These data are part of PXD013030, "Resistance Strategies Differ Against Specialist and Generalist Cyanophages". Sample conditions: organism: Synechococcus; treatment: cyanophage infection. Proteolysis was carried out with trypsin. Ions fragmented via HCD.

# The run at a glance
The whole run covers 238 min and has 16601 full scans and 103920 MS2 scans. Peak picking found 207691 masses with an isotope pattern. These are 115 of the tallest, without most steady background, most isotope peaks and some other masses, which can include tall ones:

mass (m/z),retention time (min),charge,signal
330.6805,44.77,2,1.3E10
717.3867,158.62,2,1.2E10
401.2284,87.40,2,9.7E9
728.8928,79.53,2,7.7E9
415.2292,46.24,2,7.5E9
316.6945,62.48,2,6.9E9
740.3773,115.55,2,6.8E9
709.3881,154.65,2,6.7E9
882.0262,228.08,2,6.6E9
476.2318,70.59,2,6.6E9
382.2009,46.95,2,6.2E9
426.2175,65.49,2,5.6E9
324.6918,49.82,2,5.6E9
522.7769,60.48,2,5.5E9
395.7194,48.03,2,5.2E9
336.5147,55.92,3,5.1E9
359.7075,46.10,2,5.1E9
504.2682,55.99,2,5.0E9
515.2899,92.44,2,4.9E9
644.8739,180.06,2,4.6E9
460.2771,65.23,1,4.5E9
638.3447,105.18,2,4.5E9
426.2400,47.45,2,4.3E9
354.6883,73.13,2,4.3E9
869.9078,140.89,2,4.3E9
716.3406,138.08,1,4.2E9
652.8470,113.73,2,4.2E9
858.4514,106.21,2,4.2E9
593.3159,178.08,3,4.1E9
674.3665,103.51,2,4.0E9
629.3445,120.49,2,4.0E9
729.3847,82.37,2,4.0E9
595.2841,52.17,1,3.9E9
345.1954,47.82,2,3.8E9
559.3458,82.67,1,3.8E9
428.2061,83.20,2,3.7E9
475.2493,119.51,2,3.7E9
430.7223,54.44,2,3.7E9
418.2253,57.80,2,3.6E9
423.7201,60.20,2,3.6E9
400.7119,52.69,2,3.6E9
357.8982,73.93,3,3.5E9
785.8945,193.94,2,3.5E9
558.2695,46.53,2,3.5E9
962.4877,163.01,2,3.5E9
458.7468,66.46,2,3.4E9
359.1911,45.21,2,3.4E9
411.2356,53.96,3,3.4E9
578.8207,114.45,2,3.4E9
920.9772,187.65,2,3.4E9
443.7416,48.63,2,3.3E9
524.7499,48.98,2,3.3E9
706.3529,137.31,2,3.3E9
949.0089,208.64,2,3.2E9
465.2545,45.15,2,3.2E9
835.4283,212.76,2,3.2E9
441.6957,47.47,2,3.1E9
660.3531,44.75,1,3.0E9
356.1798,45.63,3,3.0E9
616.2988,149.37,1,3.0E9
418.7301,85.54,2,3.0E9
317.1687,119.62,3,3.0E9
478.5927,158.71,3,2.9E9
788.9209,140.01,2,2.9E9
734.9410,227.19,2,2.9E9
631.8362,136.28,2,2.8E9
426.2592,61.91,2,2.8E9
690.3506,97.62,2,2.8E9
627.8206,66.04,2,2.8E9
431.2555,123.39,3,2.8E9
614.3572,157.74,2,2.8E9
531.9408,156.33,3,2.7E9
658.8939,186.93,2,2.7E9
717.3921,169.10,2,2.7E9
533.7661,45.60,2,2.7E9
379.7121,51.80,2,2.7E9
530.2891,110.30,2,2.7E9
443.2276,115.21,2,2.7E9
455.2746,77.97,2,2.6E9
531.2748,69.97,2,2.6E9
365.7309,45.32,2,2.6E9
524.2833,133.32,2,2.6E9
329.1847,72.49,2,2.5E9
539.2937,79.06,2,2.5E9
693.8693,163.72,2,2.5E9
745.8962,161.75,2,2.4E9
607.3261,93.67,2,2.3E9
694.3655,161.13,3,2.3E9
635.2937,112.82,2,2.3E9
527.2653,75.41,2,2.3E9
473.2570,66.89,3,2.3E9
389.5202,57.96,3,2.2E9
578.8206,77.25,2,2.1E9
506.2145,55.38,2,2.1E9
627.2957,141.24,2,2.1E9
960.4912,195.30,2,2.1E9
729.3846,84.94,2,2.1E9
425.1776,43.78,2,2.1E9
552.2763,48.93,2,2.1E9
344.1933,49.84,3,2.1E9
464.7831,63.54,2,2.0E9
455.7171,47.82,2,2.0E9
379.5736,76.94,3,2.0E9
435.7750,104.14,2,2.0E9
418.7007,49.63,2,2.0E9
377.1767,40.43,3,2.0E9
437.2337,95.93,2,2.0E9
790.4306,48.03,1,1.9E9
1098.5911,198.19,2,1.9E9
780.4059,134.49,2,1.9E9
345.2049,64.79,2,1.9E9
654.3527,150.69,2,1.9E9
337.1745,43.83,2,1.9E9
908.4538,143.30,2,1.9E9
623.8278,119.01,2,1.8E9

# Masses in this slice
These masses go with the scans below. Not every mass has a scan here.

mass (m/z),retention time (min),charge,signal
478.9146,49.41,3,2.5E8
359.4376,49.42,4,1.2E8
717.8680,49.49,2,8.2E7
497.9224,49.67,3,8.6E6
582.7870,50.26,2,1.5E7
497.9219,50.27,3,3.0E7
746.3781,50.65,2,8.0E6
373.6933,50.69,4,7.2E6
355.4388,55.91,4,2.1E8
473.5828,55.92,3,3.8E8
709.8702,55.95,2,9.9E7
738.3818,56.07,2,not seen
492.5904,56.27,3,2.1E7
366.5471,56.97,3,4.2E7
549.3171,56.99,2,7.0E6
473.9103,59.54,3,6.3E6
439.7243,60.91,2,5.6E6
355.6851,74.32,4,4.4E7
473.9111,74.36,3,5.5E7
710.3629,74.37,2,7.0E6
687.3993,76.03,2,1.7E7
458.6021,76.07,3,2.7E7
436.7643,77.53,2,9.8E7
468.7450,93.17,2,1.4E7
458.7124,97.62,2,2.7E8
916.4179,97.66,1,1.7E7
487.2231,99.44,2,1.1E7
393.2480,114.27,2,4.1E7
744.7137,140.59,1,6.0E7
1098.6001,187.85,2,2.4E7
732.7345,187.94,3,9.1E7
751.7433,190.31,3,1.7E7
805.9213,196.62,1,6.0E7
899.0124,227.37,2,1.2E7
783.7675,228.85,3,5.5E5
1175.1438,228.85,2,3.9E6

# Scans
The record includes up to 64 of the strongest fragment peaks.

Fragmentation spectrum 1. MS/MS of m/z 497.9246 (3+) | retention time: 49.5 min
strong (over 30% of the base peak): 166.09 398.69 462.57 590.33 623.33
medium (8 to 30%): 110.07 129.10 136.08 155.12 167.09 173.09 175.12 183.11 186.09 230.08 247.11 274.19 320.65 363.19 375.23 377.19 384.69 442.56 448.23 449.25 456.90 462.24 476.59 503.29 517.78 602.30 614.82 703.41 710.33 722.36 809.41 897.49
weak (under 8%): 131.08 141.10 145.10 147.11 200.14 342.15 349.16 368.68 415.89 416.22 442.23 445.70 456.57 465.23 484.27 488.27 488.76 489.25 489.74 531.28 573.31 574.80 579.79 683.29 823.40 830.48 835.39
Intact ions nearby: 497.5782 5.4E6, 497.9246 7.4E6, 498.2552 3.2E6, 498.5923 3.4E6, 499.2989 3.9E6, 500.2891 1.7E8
Sequence: VM[Oxidation]PNHH[Carbamidomethyl]LSQTVR
Chance of being right: 90%
Ions assigned: {"110.07": "immonium H", "175.12": "y1", "183.11": "b2-CH4SO", "247.11": "b2", "274.19": "y2", "349.16": "internal-PNH", "375.23": "y3", "415.89": "y10^3", "416.22": "y10^3 isotope", "449.25": "y7^2", "476.59": "prec-CH4SO^3", "503.29": "y4", "517.78": "y8^2", "574.80": "y9^2", "590.33": "y5", "614.82": "y10-NH3^2", "623.33": "y10^2", "703.41": "y6", "897.49": "y7"}

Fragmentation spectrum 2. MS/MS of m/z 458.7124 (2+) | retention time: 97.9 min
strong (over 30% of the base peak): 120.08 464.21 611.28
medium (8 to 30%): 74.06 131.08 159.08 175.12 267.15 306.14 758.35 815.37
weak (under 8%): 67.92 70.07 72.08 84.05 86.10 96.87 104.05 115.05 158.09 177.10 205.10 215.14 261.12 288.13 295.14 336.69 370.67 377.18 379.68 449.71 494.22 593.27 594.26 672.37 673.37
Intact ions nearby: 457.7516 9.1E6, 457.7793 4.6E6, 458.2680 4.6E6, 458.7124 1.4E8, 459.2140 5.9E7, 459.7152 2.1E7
Sequence: TGFFSSDR
Chance of being right: 99%
Ions assigned: {"74.06": "a1", "120.08": "immonium F", "131.08": "a2", "158.09": "y1-NH3", "159.08": "b2", "175.12": "y1", "177.10": "internal-GF-CO", "205.10": "internal-GF", "267.15": "internal-FF-CO", "288.13": "b3-H2O", "295.14": "internal-FF", "306.14": "b3", "370.67": "y6-H2O^2", "377.18": "y3", "379.68": "y6^2", "449.71": "prec-H2O^2", "464.21": "y4", "593.27": "y5-H2O", "594.26": "y5-NH3", "611.28": "y5", "758.35": "y6", "815.37": "y7"}

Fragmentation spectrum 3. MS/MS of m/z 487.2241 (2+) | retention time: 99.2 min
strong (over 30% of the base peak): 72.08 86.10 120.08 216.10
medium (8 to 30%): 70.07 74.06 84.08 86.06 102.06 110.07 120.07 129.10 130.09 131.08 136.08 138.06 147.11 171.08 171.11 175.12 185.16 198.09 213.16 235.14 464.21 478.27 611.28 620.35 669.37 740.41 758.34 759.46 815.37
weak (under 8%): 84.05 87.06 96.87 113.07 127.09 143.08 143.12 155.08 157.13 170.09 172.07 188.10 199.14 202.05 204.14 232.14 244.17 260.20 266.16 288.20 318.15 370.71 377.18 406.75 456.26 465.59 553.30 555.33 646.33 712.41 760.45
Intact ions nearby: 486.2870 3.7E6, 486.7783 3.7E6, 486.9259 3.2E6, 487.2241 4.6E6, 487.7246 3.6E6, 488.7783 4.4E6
Compared with scan 2, this peptide measures about 57.02 Da heavier. The peaks in common include scan 2's y1, y3, y4, y5, y6 and y7. Moved by the same mass: that scan's b2 to 216.10.
Sequence: [Carbamidomethyl]-TGFFSSDR
Chance of being right: 85%
Alternative assignments: anything else - 15%
Ions assigned: {"74.06": "immonium T", "120.08": "immonium F", "131.08": "a1", "175.12": "y1", "188.10": "a2", "198.09": "b2-H2O", "216.10": "b2", "377.18": "y3", "464.21": "y4", "611.28": "y5", "758.34": "y6", "815.37": "y7"}

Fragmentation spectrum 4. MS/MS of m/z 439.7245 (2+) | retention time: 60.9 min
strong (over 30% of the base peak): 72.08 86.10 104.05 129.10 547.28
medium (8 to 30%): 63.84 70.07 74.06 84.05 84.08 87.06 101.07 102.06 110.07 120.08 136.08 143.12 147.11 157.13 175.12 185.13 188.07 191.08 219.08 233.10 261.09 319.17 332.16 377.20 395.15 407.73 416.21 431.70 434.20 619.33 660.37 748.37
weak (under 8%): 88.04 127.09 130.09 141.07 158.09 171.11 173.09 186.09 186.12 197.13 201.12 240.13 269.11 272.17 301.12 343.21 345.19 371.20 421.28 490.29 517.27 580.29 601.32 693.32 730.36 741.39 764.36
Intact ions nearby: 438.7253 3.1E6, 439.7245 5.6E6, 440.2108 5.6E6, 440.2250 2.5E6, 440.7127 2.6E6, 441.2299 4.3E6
Sequence: M[Oxidation]AIIDSGR
Chance of being right: 99%
Ions assigned: {"86.10": "immonium L/I", "88.04": "immonium D", "104.05": "immonium M", "158.09": "y1-NH3", "175.12": "y1", "191.08": "a2", "219.08": "b2", "319.17": "y3", "332.16": "b3", "434.20": "y4", "547.28": "y5", "660.37": "y6"}

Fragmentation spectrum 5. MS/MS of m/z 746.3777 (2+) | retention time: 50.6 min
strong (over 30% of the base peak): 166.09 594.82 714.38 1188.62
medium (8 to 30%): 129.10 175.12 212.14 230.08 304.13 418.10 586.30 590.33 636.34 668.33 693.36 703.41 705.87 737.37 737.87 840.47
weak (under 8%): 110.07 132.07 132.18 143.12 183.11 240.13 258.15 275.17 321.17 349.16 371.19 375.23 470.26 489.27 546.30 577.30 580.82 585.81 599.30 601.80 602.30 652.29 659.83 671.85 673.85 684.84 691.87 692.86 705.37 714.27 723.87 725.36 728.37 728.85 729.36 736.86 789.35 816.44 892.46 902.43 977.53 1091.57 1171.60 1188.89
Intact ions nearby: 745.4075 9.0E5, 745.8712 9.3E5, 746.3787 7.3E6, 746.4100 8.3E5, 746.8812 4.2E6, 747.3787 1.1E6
Same neutral mass as scan 1, in a different charge state. A modification may sit on another residue here, which would move the fragments between the two sites. Shared peaks include that scan's y1, y5 and y6.
Sequence: [Carbamidomethyl]-VM[Oxidation]PNHHLSQTVR
Chance of being right: 85%
Alternative assignments: anything else - 15%
Ions assigned: {"110.07": "immonium H", "129.10": "a1", "175.12": "y1", "240.13": "b2-CH4SO", "304.13": "b2", "349.16": "internal-PNH", "489.27": "y8^2", "585.81": "y10-H2O^2", "586.30": "y10-NH3^2", "590.33": "y5", "594.82": "y10^2", "599.30": "internal-PNHHL", "636.34": "y11-CH4SO^2", "652.29": "b5", "659.83": "y11-NH3^2", "668.33": "y11^2", "703.41": "y6", "714.38": "prec-CH4SO^2", "737.37": "prec-H2O^2", "737.87": "prec-NH3^2", "789.35": "b6", "840.47": "y7", "902.43": "b7", "977.53": "y8", "1091.57": "y9", "1171.60": "y10-NH3", "1188.62": "y10"}

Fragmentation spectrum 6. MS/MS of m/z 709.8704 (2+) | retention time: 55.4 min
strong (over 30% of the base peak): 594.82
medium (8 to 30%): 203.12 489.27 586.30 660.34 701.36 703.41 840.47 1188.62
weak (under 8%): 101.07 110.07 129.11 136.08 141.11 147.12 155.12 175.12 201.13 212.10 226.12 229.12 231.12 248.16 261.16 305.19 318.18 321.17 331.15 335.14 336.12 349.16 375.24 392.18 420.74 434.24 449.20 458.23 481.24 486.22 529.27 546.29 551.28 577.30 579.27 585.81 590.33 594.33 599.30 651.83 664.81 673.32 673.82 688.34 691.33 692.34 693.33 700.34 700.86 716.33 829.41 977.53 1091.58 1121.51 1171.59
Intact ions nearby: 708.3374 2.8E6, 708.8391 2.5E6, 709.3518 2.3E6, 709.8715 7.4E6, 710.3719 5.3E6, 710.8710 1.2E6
Relative to scan 5, the neutral mass is about 73.01 Da lighter. The peaks in common include that scan's y5, y6, y7, y8, y8^2, y9, y10 and y10^2. Moved by the same mass: that scan's b2 to 231.12, b5 to 579.27, b6 to 716.33, b7 to 829.41.
Sequence: VMPNHHLSQTVR
Chance of being right: 99%
Ions assigned: {"203.12": "a2", "212.10": "internal-PN", "231.12": "b2", "349.16": "internal-PNH", "375.24": "y3", "420.74": "y7^2", "486.22": "internal-PNHH", "489.27": "y8^2", "546.29": "y9^2", "551.28": "a5", "579.27": "b5", "585.81": "y10-H2O^2", "586.30": "y10-NH3^2", "590.33": "y5", "594.82": "y10^2", "599.30": "internal-PNHHL", "651.83": "y11-NH3^2", "660.34": "y11^2", "688.34": "a6", "700.86": "prec-H2O^2", "701.36": "prec-NH3^2", "703.41": "y6", "716.33": "b6", "829.41": "b7", "840.47": "y7", "977.53": "y8", "1091.58": "y9", "1171.59": "y10-NH3", "1188.62": "y10"}

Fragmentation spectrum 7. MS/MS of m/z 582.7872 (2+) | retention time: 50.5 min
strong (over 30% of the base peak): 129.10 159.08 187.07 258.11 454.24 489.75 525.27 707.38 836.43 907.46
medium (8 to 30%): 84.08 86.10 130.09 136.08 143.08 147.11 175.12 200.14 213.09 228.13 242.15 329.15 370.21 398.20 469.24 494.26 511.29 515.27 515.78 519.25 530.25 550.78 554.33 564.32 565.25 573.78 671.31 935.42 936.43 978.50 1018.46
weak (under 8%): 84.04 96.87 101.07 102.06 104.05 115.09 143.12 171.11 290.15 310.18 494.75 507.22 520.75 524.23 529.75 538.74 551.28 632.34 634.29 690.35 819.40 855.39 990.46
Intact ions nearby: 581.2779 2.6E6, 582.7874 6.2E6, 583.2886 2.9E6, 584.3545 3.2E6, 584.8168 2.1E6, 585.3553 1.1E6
Sequence: DAAAEGRPSYK
Chance of being right: 99%
Ions assigned: {"84.04": "immonium E-H2O", "84.08": "immonium K-NH3", "102.06": "immonium E", "115.09": "internal-AA-CO", "129.10": "y1-H2O", "130.09": "y1-NH3", "136.08": "immonium Y", "143.08": "internal-AA", "147.11": "y1", "159.08": "a2", "187.07": "b2", "258.11": "b3", "310.18": "y2", "329.15": "b4", "454.24": "y8^2", "489.75": "y9^2", "494.26": "y4", "525.27": "y10^2", "573.78": "prec-H2O^2", "671.31": "b7", "690.35": "y6-NH3", "707.38": "y6", "819.40": "y7-NH3", "836.43": "y7", "855.39": "b9", "907.46": "y8", "978.50": "y9", "990.46": "a10", "1018.46": "b10"}

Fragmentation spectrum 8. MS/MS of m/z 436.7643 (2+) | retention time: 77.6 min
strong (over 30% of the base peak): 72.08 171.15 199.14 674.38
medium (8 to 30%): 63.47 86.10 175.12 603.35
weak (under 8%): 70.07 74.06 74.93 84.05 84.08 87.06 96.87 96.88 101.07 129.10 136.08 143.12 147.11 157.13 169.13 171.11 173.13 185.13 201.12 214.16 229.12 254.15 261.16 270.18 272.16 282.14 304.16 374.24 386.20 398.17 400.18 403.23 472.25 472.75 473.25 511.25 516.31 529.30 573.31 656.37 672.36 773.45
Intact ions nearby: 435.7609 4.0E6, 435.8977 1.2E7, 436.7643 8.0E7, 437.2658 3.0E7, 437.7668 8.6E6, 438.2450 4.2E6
Sequence: VVASIVER
Chance of being right: 99%
Ions assigned: {"72.08": "immonium V", "84.05": "immonium E-H2O", "86.10": "immonium L/I", "143.12": "internal-VA-CO", "171.11": "internal-VA", "171.15": "a2", "173.13": "internal-SI-CO", "175.12": "y1", "199.14": "b2", "201.12": "internal-SI", "229.12": "internal-VE", "270.18": "b3", "304.16": "y2", "386.20": "y3-NH3", "403.23": "y3", "516.31": "y4", "603.35": "y5", "656.37": "y6-H2O", "674.38": "y6", "773.45": "y7"}

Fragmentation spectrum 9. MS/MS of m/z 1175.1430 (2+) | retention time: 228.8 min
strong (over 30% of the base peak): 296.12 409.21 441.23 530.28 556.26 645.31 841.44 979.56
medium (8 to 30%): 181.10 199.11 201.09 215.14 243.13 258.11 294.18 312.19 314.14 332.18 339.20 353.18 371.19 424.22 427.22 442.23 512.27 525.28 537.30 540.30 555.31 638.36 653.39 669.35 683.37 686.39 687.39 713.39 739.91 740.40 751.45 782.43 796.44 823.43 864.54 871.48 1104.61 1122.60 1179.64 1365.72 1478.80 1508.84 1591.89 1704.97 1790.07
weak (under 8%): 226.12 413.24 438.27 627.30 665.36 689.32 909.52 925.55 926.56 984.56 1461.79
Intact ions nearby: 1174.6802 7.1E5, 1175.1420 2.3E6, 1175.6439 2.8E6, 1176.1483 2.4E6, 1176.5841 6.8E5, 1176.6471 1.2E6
Sequence: EQLALQGTPLAGWLLIDPTLEA
Chance of being right: 99%
Ions assigned: {"181.10": "internal-TP-H2O", "199.11": "internal-TP", "201.09": "y2-H2O", "215.14": "internal-TL", "243.13": "internal-LE", "258.11": "b2", "294.18": "internal-TPL-H2O", "296.12": "internal-DPT-H2O", "312.19": "internal-TPL", "314.14": "internal-DPT", "332.18": "y3", "339.20": "internal-PLAG", "353.18": "b3-H2O", "371.19": "b3", "424.22": "b4-H2O", "427.22": "internal-IDPT", "441.23": "internal-PTLE", "442.23": "b4", "512.27": "y5-H2O", "525.28": "internal-PLAGW", "530.28": "y5", "537.30": "b5-H2O", "555.31": "b5", "627.30": "y6-H2O", "638.36": "internal-PLAGWL", "645.31": "y6", "665.36": "b6-H2O", "683.37": "b6", "740.40": "b7", "823.43": "b8-H2O", "841.44": "b8", "871.48": "y8", "984.56": "y9", "1104.61": "b11-H2O", "1179.64": "b12", "1365.72": "b13", "1478.80": "b14", "1508.84": "y14", "1591.89": "b15", "1704.97": "b16"}

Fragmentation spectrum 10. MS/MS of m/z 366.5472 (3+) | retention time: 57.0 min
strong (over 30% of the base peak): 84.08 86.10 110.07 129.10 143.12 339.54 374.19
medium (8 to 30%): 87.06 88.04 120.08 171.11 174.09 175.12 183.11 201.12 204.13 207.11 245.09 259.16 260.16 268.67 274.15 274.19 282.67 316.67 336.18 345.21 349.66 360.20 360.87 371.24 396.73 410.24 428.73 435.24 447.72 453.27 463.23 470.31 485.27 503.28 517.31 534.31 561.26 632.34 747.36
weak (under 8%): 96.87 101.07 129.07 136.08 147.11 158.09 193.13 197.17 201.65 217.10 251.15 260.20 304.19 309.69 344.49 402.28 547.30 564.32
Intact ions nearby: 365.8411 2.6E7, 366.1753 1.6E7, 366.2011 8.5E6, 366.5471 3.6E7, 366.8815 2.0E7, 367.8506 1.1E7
Sequence: KINAHVLM[Oxidation]R
Chance of being right: 99%
Ions assigned: {"84.08": "immonium K-NH3", "86.10": "immonium L/I", "87.06": "immonium N", "110.07": "immonium H", "158.09": "y1-NH3", "175.12": "y1", "274.15": "b5-NH3^2", "282.67": "b5^2", "304.19": "y5-CH4SO^2", "336.18": "y5^2", "345.21": "prec-CH4SO^3", "360.87": "prec-NH3^3", "371.24": "y3-CH4SO", "396.73": "y7-CH4SO^2", "410.24": "b4-NH3", "428.73": "y7^2", "435.24": "y3", "453.27": "y8-CH4SO^2", "470.31": "y4-CH4SO", "485.27": "y8^2", "534.31": "y4", "547.30": "b5-NH3", "564.32": "b5"}

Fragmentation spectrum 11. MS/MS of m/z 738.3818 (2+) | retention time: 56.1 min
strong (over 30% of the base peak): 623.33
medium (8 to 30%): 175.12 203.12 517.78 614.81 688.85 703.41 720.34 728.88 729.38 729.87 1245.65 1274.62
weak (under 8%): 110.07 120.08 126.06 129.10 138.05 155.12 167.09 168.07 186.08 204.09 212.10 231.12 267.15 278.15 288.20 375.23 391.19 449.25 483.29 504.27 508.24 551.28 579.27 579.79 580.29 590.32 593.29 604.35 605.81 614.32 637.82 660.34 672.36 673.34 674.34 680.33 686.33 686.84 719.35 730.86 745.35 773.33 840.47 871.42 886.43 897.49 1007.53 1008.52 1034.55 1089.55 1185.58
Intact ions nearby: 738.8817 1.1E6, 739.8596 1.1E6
Against scan 6, the neutral mass is about 57.02 Da heavier. Recurring here: scan 6's b2, b5, y3, y5 and y6. Moved by the same mass, divided by the ion's charge: scan 6's b7 to 886.43, y7 to 897.49, y7^2 to 449.25, y8 to 1034.55, y8^2 to 517.78.
Sequence: VMPNHH[Carbamidomethyl]LSQTVR
Chance of being right: 75%
Alternative assignments: anything else - 25%
Ions assigned: {"110.07": "immonium H", "175.12": "y1", "203.12": "a2", "212.10": "internal-PN", "231.12": "b2", "375.23": "y3", "449.25": "y7^2", "517.78": "y8^2", "551.28": "b9^2", "579.27": "b5", "590.32": "y5", "614.32": "y10-H2O^2", "614.81": "y10-NH3^2", "623.33": "y10^2", "680.33": "y11-NH3^2", "688.85": "y11^2", "703.41": "y6", "729.38": "prec-H2O^2", "729.87": "prec-NH3^2", "886.43": "b7", "897.49": "y7", "1034.55": "y8", "1245.65": "y10"}

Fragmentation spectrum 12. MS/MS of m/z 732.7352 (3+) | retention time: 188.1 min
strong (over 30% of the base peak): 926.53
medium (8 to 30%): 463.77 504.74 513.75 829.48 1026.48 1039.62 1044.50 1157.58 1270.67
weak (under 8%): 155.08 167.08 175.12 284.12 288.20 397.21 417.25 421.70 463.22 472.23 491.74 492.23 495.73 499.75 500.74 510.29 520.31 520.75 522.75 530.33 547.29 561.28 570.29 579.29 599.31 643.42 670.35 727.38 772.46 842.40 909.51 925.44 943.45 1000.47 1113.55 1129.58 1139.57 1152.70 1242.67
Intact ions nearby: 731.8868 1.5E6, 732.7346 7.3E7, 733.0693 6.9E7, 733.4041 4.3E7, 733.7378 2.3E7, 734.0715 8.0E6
Sequence: VRVEDAGDTTLLPGELIELR
Chance of being right: 99%
Ions assigned: {"155.08": "internal-PG", "175.12": "y1", "284.12": "internal-PGE", "288.20": "y2", "397.21": "internal-LPGE", "417.25": "y3", "421.70": "b8^2", "463.22": "b9-H2O^2", "463.77": "y8^2", "472.23": "b9^2", "510.29": "internal-PGELI", "513.75": "b10-H2O^2", "520.31": "y9^2", "522.75": "b10^2", "530.33": "y4", "570.29": "b11-H2O^2", "579.29": "b11^2", "599.31": "b5", "643.42": "y5", "670.35": "b6", "727.38": "b7", "772.46": "y6", "829.48": "y7", "842.40": "b8", "925.44": "b9-H2O", "926.53": "y8", "943.45": "b9", "1026.48": "b10-H2O", "1039.62": "y9", "1044.50": "b10", "1129.58": "a11", "1139.57": "b11-H2O", "1152.70": "y10", "1157.58": "b11", "1242.67": "a12", "1270.67": "b12"}

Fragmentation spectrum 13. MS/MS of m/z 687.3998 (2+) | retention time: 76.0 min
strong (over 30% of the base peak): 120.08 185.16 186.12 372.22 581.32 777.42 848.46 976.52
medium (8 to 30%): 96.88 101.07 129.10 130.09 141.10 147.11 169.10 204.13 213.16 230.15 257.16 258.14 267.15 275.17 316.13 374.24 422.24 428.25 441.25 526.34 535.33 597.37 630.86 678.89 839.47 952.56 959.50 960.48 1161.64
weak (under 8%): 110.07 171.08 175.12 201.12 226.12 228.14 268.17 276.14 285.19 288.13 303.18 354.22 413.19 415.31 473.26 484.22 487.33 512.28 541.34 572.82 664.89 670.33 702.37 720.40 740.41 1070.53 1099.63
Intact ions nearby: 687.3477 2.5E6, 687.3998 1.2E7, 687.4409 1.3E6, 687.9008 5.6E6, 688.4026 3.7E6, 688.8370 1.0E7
Sequence: IVK[Carbamidomethyl]QAGGQLFQK
Chance of being right: 90%
Ions assigned: {"101.07": "immonium Q", "120.08": "immonium F", "129.10": "y1-H2O", "130.09": "y1-NH3", "147.11": "y1", "185.16": "a2", "213.16": "b2", "257.16": "y2-H2O", "258.14": "y2-NH3", "275.17": "y2", "276.14": "internal-FQ", "285.19": "internal-VK[Carbamidomethyl]", "422.24": "y3", "526.34": "b4", "535.33": "y4", "572.82": "y10-NH3^2", "581.32": "y10^2", "597.37": "b5", "630.86": "y11^2", "678.89": "prec-NH3^2", "720.40": "y6", "777.42": "y7", "839.47": "b8", "848.46": "y8", "952.56": "b9", "959.50": "y9-NH3", "976.52": "y9", "1099.63": "b10", "1161.64": "y10"}

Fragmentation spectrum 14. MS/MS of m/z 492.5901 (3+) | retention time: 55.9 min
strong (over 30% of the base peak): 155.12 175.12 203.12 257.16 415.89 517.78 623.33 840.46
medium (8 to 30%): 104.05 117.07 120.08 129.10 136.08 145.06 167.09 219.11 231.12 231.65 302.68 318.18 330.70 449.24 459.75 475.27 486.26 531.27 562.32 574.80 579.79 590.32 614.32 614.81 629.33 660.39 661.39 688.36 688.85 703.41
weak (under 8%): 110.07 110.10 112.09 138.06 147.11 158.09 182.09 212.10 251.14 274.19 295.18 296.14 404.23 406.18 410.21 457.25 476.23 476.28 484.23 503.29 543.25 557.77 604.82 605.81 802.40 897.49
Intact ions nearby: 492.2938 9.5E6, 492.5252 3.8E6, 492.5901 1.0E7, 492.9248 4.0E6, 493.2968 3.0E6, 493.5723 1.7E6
Against scan 6, this peptide measures about 57.02 Da heavier. Recurring here: scan 6's b2, y5 and y6. Shifted by that mass, divided by the ion's charge: scan 6's y7 to 897.49, y8^2 to 517.78, y9^2 to 574.80, y10^2 to 623.33, y11^2 to 688.85.
Sequence: VMPNHH[Carbamidomethyl]LSQTVR
Chance of being right: 60%
Alternative assignments: VMPNH[Carbamidomethyl]HLSQTVR - 15%; anything else - 25%
Ions assigned (best match): {"104.05": "immonium M", "110.07": "immonium H", "112.09": "immonium R-NH3", "158.09": "y1-NH3", "175.12": "y1", "203.12": "a2", "212.10": "internal-PN", "231.12": "b2", "257.16": "y2-NH3", "274.19": "y2", "415.89": "y10^3", "503.29": "y4", "517.78": "y8^2", "574.80": "y9^2", "590.32": "y5", "614.32": "y10-H2O^2", "614.81": "y10-NH3^2", "623.33": "y10^2", "688.85": "y11^2", "703.41": "y6", "897.49": "y7"}

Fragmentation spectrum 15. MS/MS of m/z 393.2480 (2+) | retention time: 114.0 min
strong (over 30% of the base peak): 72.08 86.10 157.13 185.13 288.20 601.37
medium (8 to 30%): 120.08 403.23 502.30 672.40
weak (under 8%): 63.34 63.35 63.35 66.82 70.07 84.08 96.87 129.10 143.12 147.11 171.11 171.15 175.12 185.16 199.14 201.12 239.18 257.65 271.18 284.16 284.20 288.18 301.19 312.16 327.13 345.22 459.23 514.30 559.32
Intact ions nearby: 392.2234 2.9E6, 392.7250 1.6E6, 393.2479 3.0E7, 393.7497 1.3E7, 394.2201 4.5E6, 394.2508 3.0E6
Sequence: LAVVDLR
Chance of being right: 95%
Ions assigned: {"72.08": "immonium V", "86.10": "immonium L/I", "143.12": "internal-AV-CO", "157.13": "a2", "171.11": "internal-AV", "171.15": "internal-VV-CO", "175.12": "y1", "185.13": "b2", "199.14": "internal-VV", "271.18": "y2-NH3", "284.20": "b3", "288.20": "y2", "301.19": "y5^2", "403.23": "y3", "502.30": "y4", "601.37": "y5", "672.40": "y6"}

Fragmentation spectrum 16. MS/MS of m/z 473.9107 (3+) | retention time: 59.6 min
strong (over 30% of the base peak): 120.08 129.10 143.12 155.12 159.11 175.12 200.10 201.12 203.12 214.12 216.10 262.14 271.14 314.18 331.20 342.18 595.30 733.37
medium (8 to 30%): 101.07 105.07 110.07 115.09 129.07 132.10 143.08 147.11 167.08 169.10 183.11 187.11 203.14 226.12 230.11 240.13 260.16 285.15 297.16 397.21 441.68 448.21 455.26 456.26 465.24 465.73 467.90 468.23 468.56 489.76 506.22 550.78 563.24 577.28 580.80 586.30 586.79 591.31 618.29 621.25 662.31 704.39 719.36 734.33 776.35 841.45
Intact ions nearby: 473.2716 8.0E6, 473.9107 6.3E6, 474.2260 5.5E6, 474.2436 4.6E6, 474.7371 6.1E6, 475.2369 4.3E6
Relative to scan 6, this peptide measures about 0.98 Da heavier. Shifted by that mass, divided by the ion's charge: scan 6's y5 to 591.31, y6 to 704.39, y7 to 841.45, y8^2 to 489.76, y10^2 to 595.30.
Sequence: VMPNHHLSQ[Deamidated]TVR
Chance of being right: 85%
Alternative assignments: anything else - 15%
Ions assigned: {"110.07": "immonium H", "175.12": "y1", "203.12": "a2", "397.21": "y10^3", "467.90": "prec-H2O^3", "468.23": "prec-NH3^3", "489.76": "y8^2", "586.30": "y10-H2O^2", "586.79": "y10-NH3^2", "591.31": "y5", "595.30": "y10^2", "704.39": "y6", "841.45": "y7"}

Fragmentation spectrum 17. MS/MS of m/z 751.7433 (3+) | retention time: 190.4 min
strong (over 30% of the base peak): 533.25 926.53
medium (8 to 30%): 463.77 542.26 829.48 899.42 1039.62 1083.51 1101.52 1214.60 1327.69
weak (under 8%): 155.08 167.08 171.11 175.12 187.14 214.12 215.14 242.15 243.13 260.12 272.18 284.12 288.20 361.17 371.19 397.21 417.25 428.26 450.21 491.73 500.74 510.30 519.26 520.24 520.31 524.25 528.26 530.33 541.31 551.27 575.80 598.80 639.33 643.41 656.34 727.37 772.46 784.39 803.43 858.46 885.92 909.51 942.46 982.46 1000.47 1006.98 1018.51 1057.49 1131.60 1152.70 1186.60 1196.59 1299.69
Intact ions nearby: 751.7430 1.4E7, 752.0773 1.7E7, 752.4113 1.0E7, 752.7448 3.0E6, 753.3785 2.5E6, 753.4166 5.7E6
Compared with scan 12, the neutral mass is about 57.02 Da heavier. Shared peaks include scan 12's y5, y6, y7, y8, y8^2, y9, y9^2 and y10. Moved by the same mass, divided by the ion's charge: that scan's b5 to 656.34, b6 to 727.37, b7 to 784.39, b8 to 899.42, b8^2 to 450.21.
Sequence: [Carbamidomethyl]-VRVEDAGDTTLLPGELIELR
Chance of being right: 55%
Alternative assignments: VRVE[Carbamidomethyl]DAGDTTLLPGELIELR - 10%; anything else - 35%
Ions assigned (best match): {"155.08": "internal-PG", "175.12": "y1", "187.14": "internal-TL-CO", "215.14": "internal-TL", "243.13": "internal-EL", "284.12": "internal-PGE", "288.20": "y2", "397.21": "internal-LPGE", "417.25": "y3", "450.21": "b8^2", "463.77": "y8^2", "491.73": "b9-H2O^2", "500.74": "b9^2", "510.30": "internal-PGELI", "520.31": "y9^2", "530.33": "y4", "541.31": "b4", "542.26": "b10-H2O^2", "551.27": "b10^2", "598.80": "b11-H2O^2", "639.33": "internal-PGELIE", "643.41": "y5", "656.34": "b5", "727.37": "b6", "772.46": "y6", "784.39": "b7", "829.48": "y7", "899.42": "b8", "909.51": "y8-NH3", "926.53": "y8", "982.46": "b9-H2O", "1000.47": "b9", "1039.62": "y9", "1083.51": "b10-H2O", "1101.52": "b10", "1152.70": "y10", "1186.60": "a11", "1196.59": "b11-H2O", "1214.60": "b11", "1299.69": "a12", "1327.69": "b12"}

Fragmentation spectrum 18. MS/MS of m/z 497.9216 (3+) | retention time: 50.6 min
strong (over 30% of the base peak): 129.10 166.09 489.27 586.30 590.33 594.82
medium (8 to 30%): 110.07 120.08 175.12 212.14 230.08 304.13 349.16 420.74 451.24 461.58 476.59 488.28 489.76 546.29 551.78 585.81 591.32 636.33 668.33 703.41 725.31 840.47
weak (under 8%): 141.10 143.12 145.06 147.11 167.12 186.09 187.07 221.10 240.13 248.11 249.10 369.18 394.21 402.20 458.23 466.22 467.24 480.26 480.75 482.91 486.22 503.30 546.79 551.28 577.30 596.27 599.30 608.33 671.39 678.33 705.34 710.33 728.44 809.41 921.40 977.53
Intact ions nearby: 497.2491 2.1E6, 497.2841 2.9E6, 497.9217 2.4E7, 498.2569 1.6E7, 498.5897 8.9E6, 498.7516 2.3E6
The same neutral mass as scan 5, in a different charge state and at about the same time. Shared peaks include scan 5's y1, y5, y6, y7, y8, y8^2, y10^2 and y11^2.
Sequence: [Carbamidomethyl]-VM[Oxidation]PNHHLSQTVR
Chance of being right: 80%
Alternative assignments: anything else - 20%
Ions assigned: {"110.07": "immonium H", "129.10": "a1", "175.12": "y1", "240.13": "b2-CH4SO", "304.13": "b2", "420.74": "y7^2", "476.59": "prec-CH4SO^3", "480.26": "y8-H2O^2", "480.75": "y8-NH3^2", "486.22": "internal-PNHH", "489.27": "y8^2", "503.30": "y4", "546.29": "y9^2", "585.81": "y10-H2O^2", "586.30": "y10-NH3^2", "590.33": "y5", "594.82": "y10^2", "599.30": "internal-PNHHL", "636.33": "y11-CH4SO^2", "668.33": "y11^2", "703.41": "y6", "840.47": "y7", "977.53": "y8"}

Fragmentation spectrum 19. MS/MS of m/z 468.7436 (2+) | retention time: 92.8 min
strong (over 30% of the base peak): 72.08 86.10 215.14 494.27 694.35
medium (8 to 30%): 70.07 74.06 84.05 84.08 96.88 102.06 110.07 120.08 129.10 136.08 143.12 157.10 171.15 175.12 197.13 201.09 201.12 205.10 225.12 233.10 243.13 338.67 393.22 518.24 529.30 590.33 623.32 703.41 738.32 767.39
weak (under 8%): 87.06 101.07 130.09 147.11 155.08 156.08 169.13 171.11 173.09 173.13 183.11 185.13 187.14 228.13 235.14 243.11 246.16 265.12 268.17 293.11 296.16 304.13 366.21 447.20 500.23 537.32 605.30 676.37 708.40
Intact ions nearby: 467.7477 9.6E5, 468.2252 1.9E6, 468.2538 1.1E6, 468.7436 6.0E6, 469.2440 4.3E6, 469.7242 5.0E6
Sequence: ELAETFAR
Chance of being right: 99%
Ions assigned: {"74.06": "immonium T", "84.05": "immonium E-H2O", "86.10": "immonium L/I", "102.06": "a1", "120.08": "immonium F", "173.09": "internal-AE-CO", "175.12": "y1", "185.13": "internal-LA", "201.09": "internal-AE", "215.14": "a2", "225.12": "b2-H2O", "243.13": "b2", "246.16": "y2", "296.16": "b3-H2O", "338.67": "y6-H2O^2", "393.22": "y3", "494.27": "y4", "605.30": "y5-H2O", "623.32": "y5", "694.35": "y6"}

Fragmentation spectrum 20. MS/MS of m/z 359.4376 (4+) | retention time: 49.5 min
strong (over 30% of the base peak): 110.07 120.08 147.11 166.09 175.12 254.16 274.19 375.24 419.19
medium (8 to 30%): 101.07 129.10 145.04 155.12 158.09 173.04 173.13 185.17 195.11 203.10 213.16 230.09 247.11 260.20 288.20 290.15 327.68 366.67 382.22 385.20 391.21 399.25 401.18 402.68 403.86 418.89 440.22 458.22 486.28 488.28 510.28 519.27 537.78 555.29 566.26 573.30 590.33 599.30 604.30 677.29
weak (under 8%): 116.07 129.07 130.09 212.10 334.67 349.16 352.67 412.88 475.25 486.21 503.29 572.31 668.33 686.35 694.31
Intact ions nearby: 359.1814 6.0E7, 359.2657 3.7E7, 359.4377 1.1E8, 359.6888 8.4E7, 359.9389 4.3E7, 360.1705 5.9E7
Relative to scan 5, the neutral mass is about 57.02 Da lighter. Shared peaks include scan 5's y1, y5 and y11^2. Moved by the same mass: scan 5's b2 to 247.11.
Sequence: VM[Oxidation]PNHHLSQTVR
Chance of being right: 99%
Ions assigned: {"101.07": "immonium Q", "110.07": "immonium H", "158.09": "y1-NH3", "175.12": "y1", "247.11": "b2", "274.19": "y2", "334.67": "y11^4", "349.16": "internal-PNH", "366.67": "b6^2", "375.24": "y3", "503.29": "y4", "537.78": "y9-NH3^2", "572.31": "y5-H2O", "573.30": "y5-NH3", "590.33": "y5", "599.30": "internal-PNHHL", "668.33": "y11^2"}
Probably mixed in: RPQQFEDR/3 at m/z 359.18, with b2 254.16, y2 290.15, b3 382.22, y3 419.19, b4 510.28, y4 566.26, y5 694.31

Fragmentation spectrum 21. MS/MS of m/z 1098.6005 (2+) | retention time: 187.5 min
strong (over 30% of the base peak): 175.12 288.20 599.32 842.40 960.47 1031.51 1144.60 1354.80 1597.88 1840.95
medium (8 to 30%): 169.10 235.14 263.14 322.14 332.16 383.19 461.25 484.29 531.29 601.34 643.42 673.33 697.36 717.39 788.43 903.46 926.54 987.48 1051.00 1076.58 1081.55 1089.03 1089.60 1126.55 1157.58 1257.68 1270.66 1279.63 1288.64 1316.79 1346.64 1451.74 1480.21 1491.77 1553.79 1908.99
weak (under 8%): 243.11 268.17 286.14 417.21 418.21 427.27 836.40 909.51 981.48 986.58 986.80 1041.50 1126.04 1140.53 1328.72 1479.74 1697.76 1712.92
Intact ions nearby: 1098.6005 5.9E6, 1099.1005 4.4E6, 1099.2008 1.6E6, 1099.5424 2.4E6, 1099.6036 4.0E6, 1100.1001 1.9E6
Same neutral mass as scan 12, in a different charge state. Recurring here: scan 12's b5, b8, b11, b12, y1, y2, y5 and y8.
Sequence: VRVEDAGDTTLLPGELIELR
Chance of being right: 90%
Ions assigned: {"175.12": "y1", "268.17": "internal-LPG", "288.20": "y2", "484.29": "b4", "599.32": "b5", "643.42": "y5", "842.40": "b8", "909.51": "y8-NH3", "926.54": "y8", "1089.60": "prec-H2O^2", "1157.58": "b11", "1270.66": "b12", "1354.80": "y12", "1553.79": "b15", "1597.88": "y15", "1712.92": "y16", "1908.99": "b18"}

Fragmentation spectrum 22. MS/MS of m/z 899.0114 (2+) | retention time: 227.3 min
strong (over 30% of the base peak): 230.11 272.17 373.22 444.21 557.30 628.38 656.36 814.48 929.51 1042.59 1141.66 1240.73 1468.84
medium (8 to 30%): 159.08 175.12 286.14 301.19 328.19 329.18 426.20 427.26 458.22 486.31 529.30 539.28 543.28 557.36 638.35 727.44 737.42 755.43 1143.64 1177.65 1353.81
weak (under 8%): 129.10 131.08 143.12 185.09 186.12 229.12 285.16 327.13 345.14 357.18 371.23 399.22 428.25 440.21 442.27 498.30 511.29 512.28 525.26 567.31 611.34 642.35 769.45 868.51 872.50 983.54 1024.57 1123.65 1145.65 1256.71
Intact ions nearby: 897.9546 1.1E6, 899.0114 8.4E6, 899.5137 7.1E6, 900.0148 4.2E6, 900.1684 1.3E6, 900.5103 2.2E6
Sequence: SAAVDIVVIDSVAALTPR
Chance of being right: 99%
Ions assigned: {"131.08": "a2", "159.08": "b2", "175.12": "y1", "229.12": "internal-DI", "230.11": "b3", "272.17": "y2", "286.14": "internal-AVD", "301.19": "a4", "328.19": "internal-VDI", "329.18": "b4", "357.18": "internal-AAVD", "373.22": "y3", "399.22": "internal-AVDI", "426.20": "b5-H2O", "427.26": "internal-VDIV", "444.21": "b5", "486.31": "y4", "529.30": "a6", "539.28": "b6-H2O", "557.30": "b6", "628.38": "y6", "638.35": "b7-H2O", "656.36": "b7", "727.44": "y7", "737.42": "b8-H2O", "755.43": "b8", "814.48": "y8", "868.51": "b9", "929.51": "y9", "983.54": "b10", "1024.57": "y10-H2O", "1042.59": "y10", "1123.65": "y11-H2O", "1141.66": "y11", "1240.73": "y12", "1353.81": "y13", "1468.84": "y14"}

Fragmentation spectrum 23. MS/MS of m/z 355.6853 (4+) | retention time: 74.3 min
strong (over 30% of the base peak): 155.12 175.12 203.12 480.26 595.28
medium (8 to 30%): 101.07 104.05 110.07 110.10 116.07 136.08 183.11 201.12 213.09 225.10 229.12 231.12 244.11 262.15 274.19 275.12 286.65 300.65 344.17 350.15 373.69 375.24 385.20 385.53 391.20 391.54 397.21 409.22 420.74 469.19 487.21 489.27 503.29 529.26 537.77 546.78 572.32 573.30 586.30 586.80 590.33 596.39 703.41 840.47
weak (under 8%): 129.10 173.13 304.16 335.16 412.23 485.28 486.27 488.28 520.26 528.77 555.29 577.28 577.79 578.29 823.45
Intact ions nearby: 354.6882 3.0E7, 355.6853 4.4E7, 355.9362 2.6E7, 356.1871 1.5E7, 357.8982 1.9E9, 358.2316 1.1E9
Relative to scan 6, this peptide measures about 0.99 Da heavier. The peaks in common include scan 6's b2, y3, y5, y6, y7, y7^2 and y8^2. Shifted by that mass, divided by the ion's charge: that scan's y9^2 to 546.78.
Sequence: VMPN[Deamidated]HHLSQTVR
Chance of being right: 98%
Ions assigned: {"101.07": "immonium Q", "104.05": "immonium M", "110.07": "immonium H", "173.13": "internal-LS-CO", "175.12": "y1", "183.11": "internal-LS-H2O", "201.12": "internal-LS", "203.12": "a2", "213.09": "internal-PN[Deamidated]", "231.12": "b2", "274.19": "y2", "275.12": "internal-HH", "350.15": "internal-PN[Deamidated]H", "375.24": "y3", "397.21": "y10^3", "420.74": "y7^2", "480.26": "y8-H2O^2", "485.28": "y4-H2O", "486.27": "y4-NH3", "487.21": "internal-PN[Deamidated]HH", "489.27": "y8^2", "503.29": "y4", "537.77": "y9-H2O^2", "546.78": "y9^2", "572.32": "y5-H2O", "573.30": "y5-NH3", "586.30": "y10-H2O^2", "586.80": "y10-H2O^2 isotope", "590.33": "y5", "703.41": "y6", "823.45": "y7-NH3", "840.47": "y7"}

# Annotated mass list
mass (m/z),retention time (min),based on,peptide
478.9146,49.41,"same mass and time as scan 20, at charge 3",VM[Oxidation]PNHHLSQTVR
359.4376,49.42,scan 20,VM[Oxidation]PNHHLSQTVR
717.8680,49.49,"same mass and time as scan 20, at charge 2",VM[Oxidation]PNHHLSQTVR
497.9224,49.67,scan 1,VM[Oxidation]PNHH[Carbamidomethyl]LSQTVR
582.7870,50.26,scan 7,DAAAEGRPSYK
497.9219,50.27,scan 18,[Carbamidomethyl]-VM[Oxidation]PNHHLSQTVR (uncertain)
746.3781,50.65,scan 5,[Carbamidomethyl]-VM[Oxidation]PNHHLSQTVR
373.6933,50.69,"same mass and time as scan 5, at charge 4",[Carbamidomethyl]-VM[Oxidation]PNHHLSQTVR
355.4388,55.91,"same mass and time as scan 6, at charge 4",VMPNHHLSQTVR
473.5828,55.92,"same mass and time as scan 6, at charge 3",VMPNHHLSQTVR
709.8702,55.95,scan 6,VMPNHHLSQTVR
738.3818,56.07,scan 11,VMPNHH[Carbamidomethyl]LSQTVR (uncertain)
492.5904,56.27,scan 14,VMPNHH[Carbamidomethyl]LSQTVR (uncertain)
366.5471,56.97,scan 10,KINAHVLM[Oxidation]R
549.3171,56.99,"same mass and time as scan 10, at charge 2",KINAHVLM[Oxidation]R
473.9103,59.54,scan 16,VMPNHHLSQ[Deamidated]TVR
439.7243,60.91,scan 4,M[Oxidation]AIIDSGR
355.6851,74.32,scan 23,VMPN[Deamidated]HHLSQTVR
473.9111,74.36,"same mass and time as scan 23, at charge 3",VMPN[Deamidated]HHLSQTVR
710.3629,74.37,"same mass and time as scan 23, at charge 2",VMPN[Deamidated]HHLSQTVR
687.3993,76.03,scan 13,IVK[Carbamidomethyl]QAGGQLFQK
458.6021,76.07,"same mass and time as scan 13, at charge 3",IVK[Carbamidomethyl]QAGGQLFQK
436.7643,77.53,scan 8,VVASIVER
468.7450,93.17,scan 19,ELAETFAR
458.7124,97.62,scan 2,TGFFSSDR
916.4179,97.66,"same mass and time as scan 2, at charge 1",TGFFSSDR
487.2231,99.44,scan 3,[Carbamidomethyl]-TGFFSSDR
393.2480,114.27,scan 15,LAVVDLR
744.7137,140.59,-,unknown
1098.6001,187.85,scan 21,VRVEDAGDTTLLPGELIELR
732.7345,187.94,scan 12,VRVEDAGDTTLLPGELIELR
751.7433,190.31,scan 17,[Carbamidomethyl]-VRVEDAGDTTLLPGELIELR (uncertain)
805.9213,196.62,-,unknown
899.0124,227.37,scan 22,SAAVDIVVIDSVAALTPR
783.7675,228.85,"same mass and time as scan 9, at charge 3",EQLALQGTPLAGWLLIDPTLEA
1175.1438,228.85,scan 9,EQLALQGTPLAGWLLIDPTLEA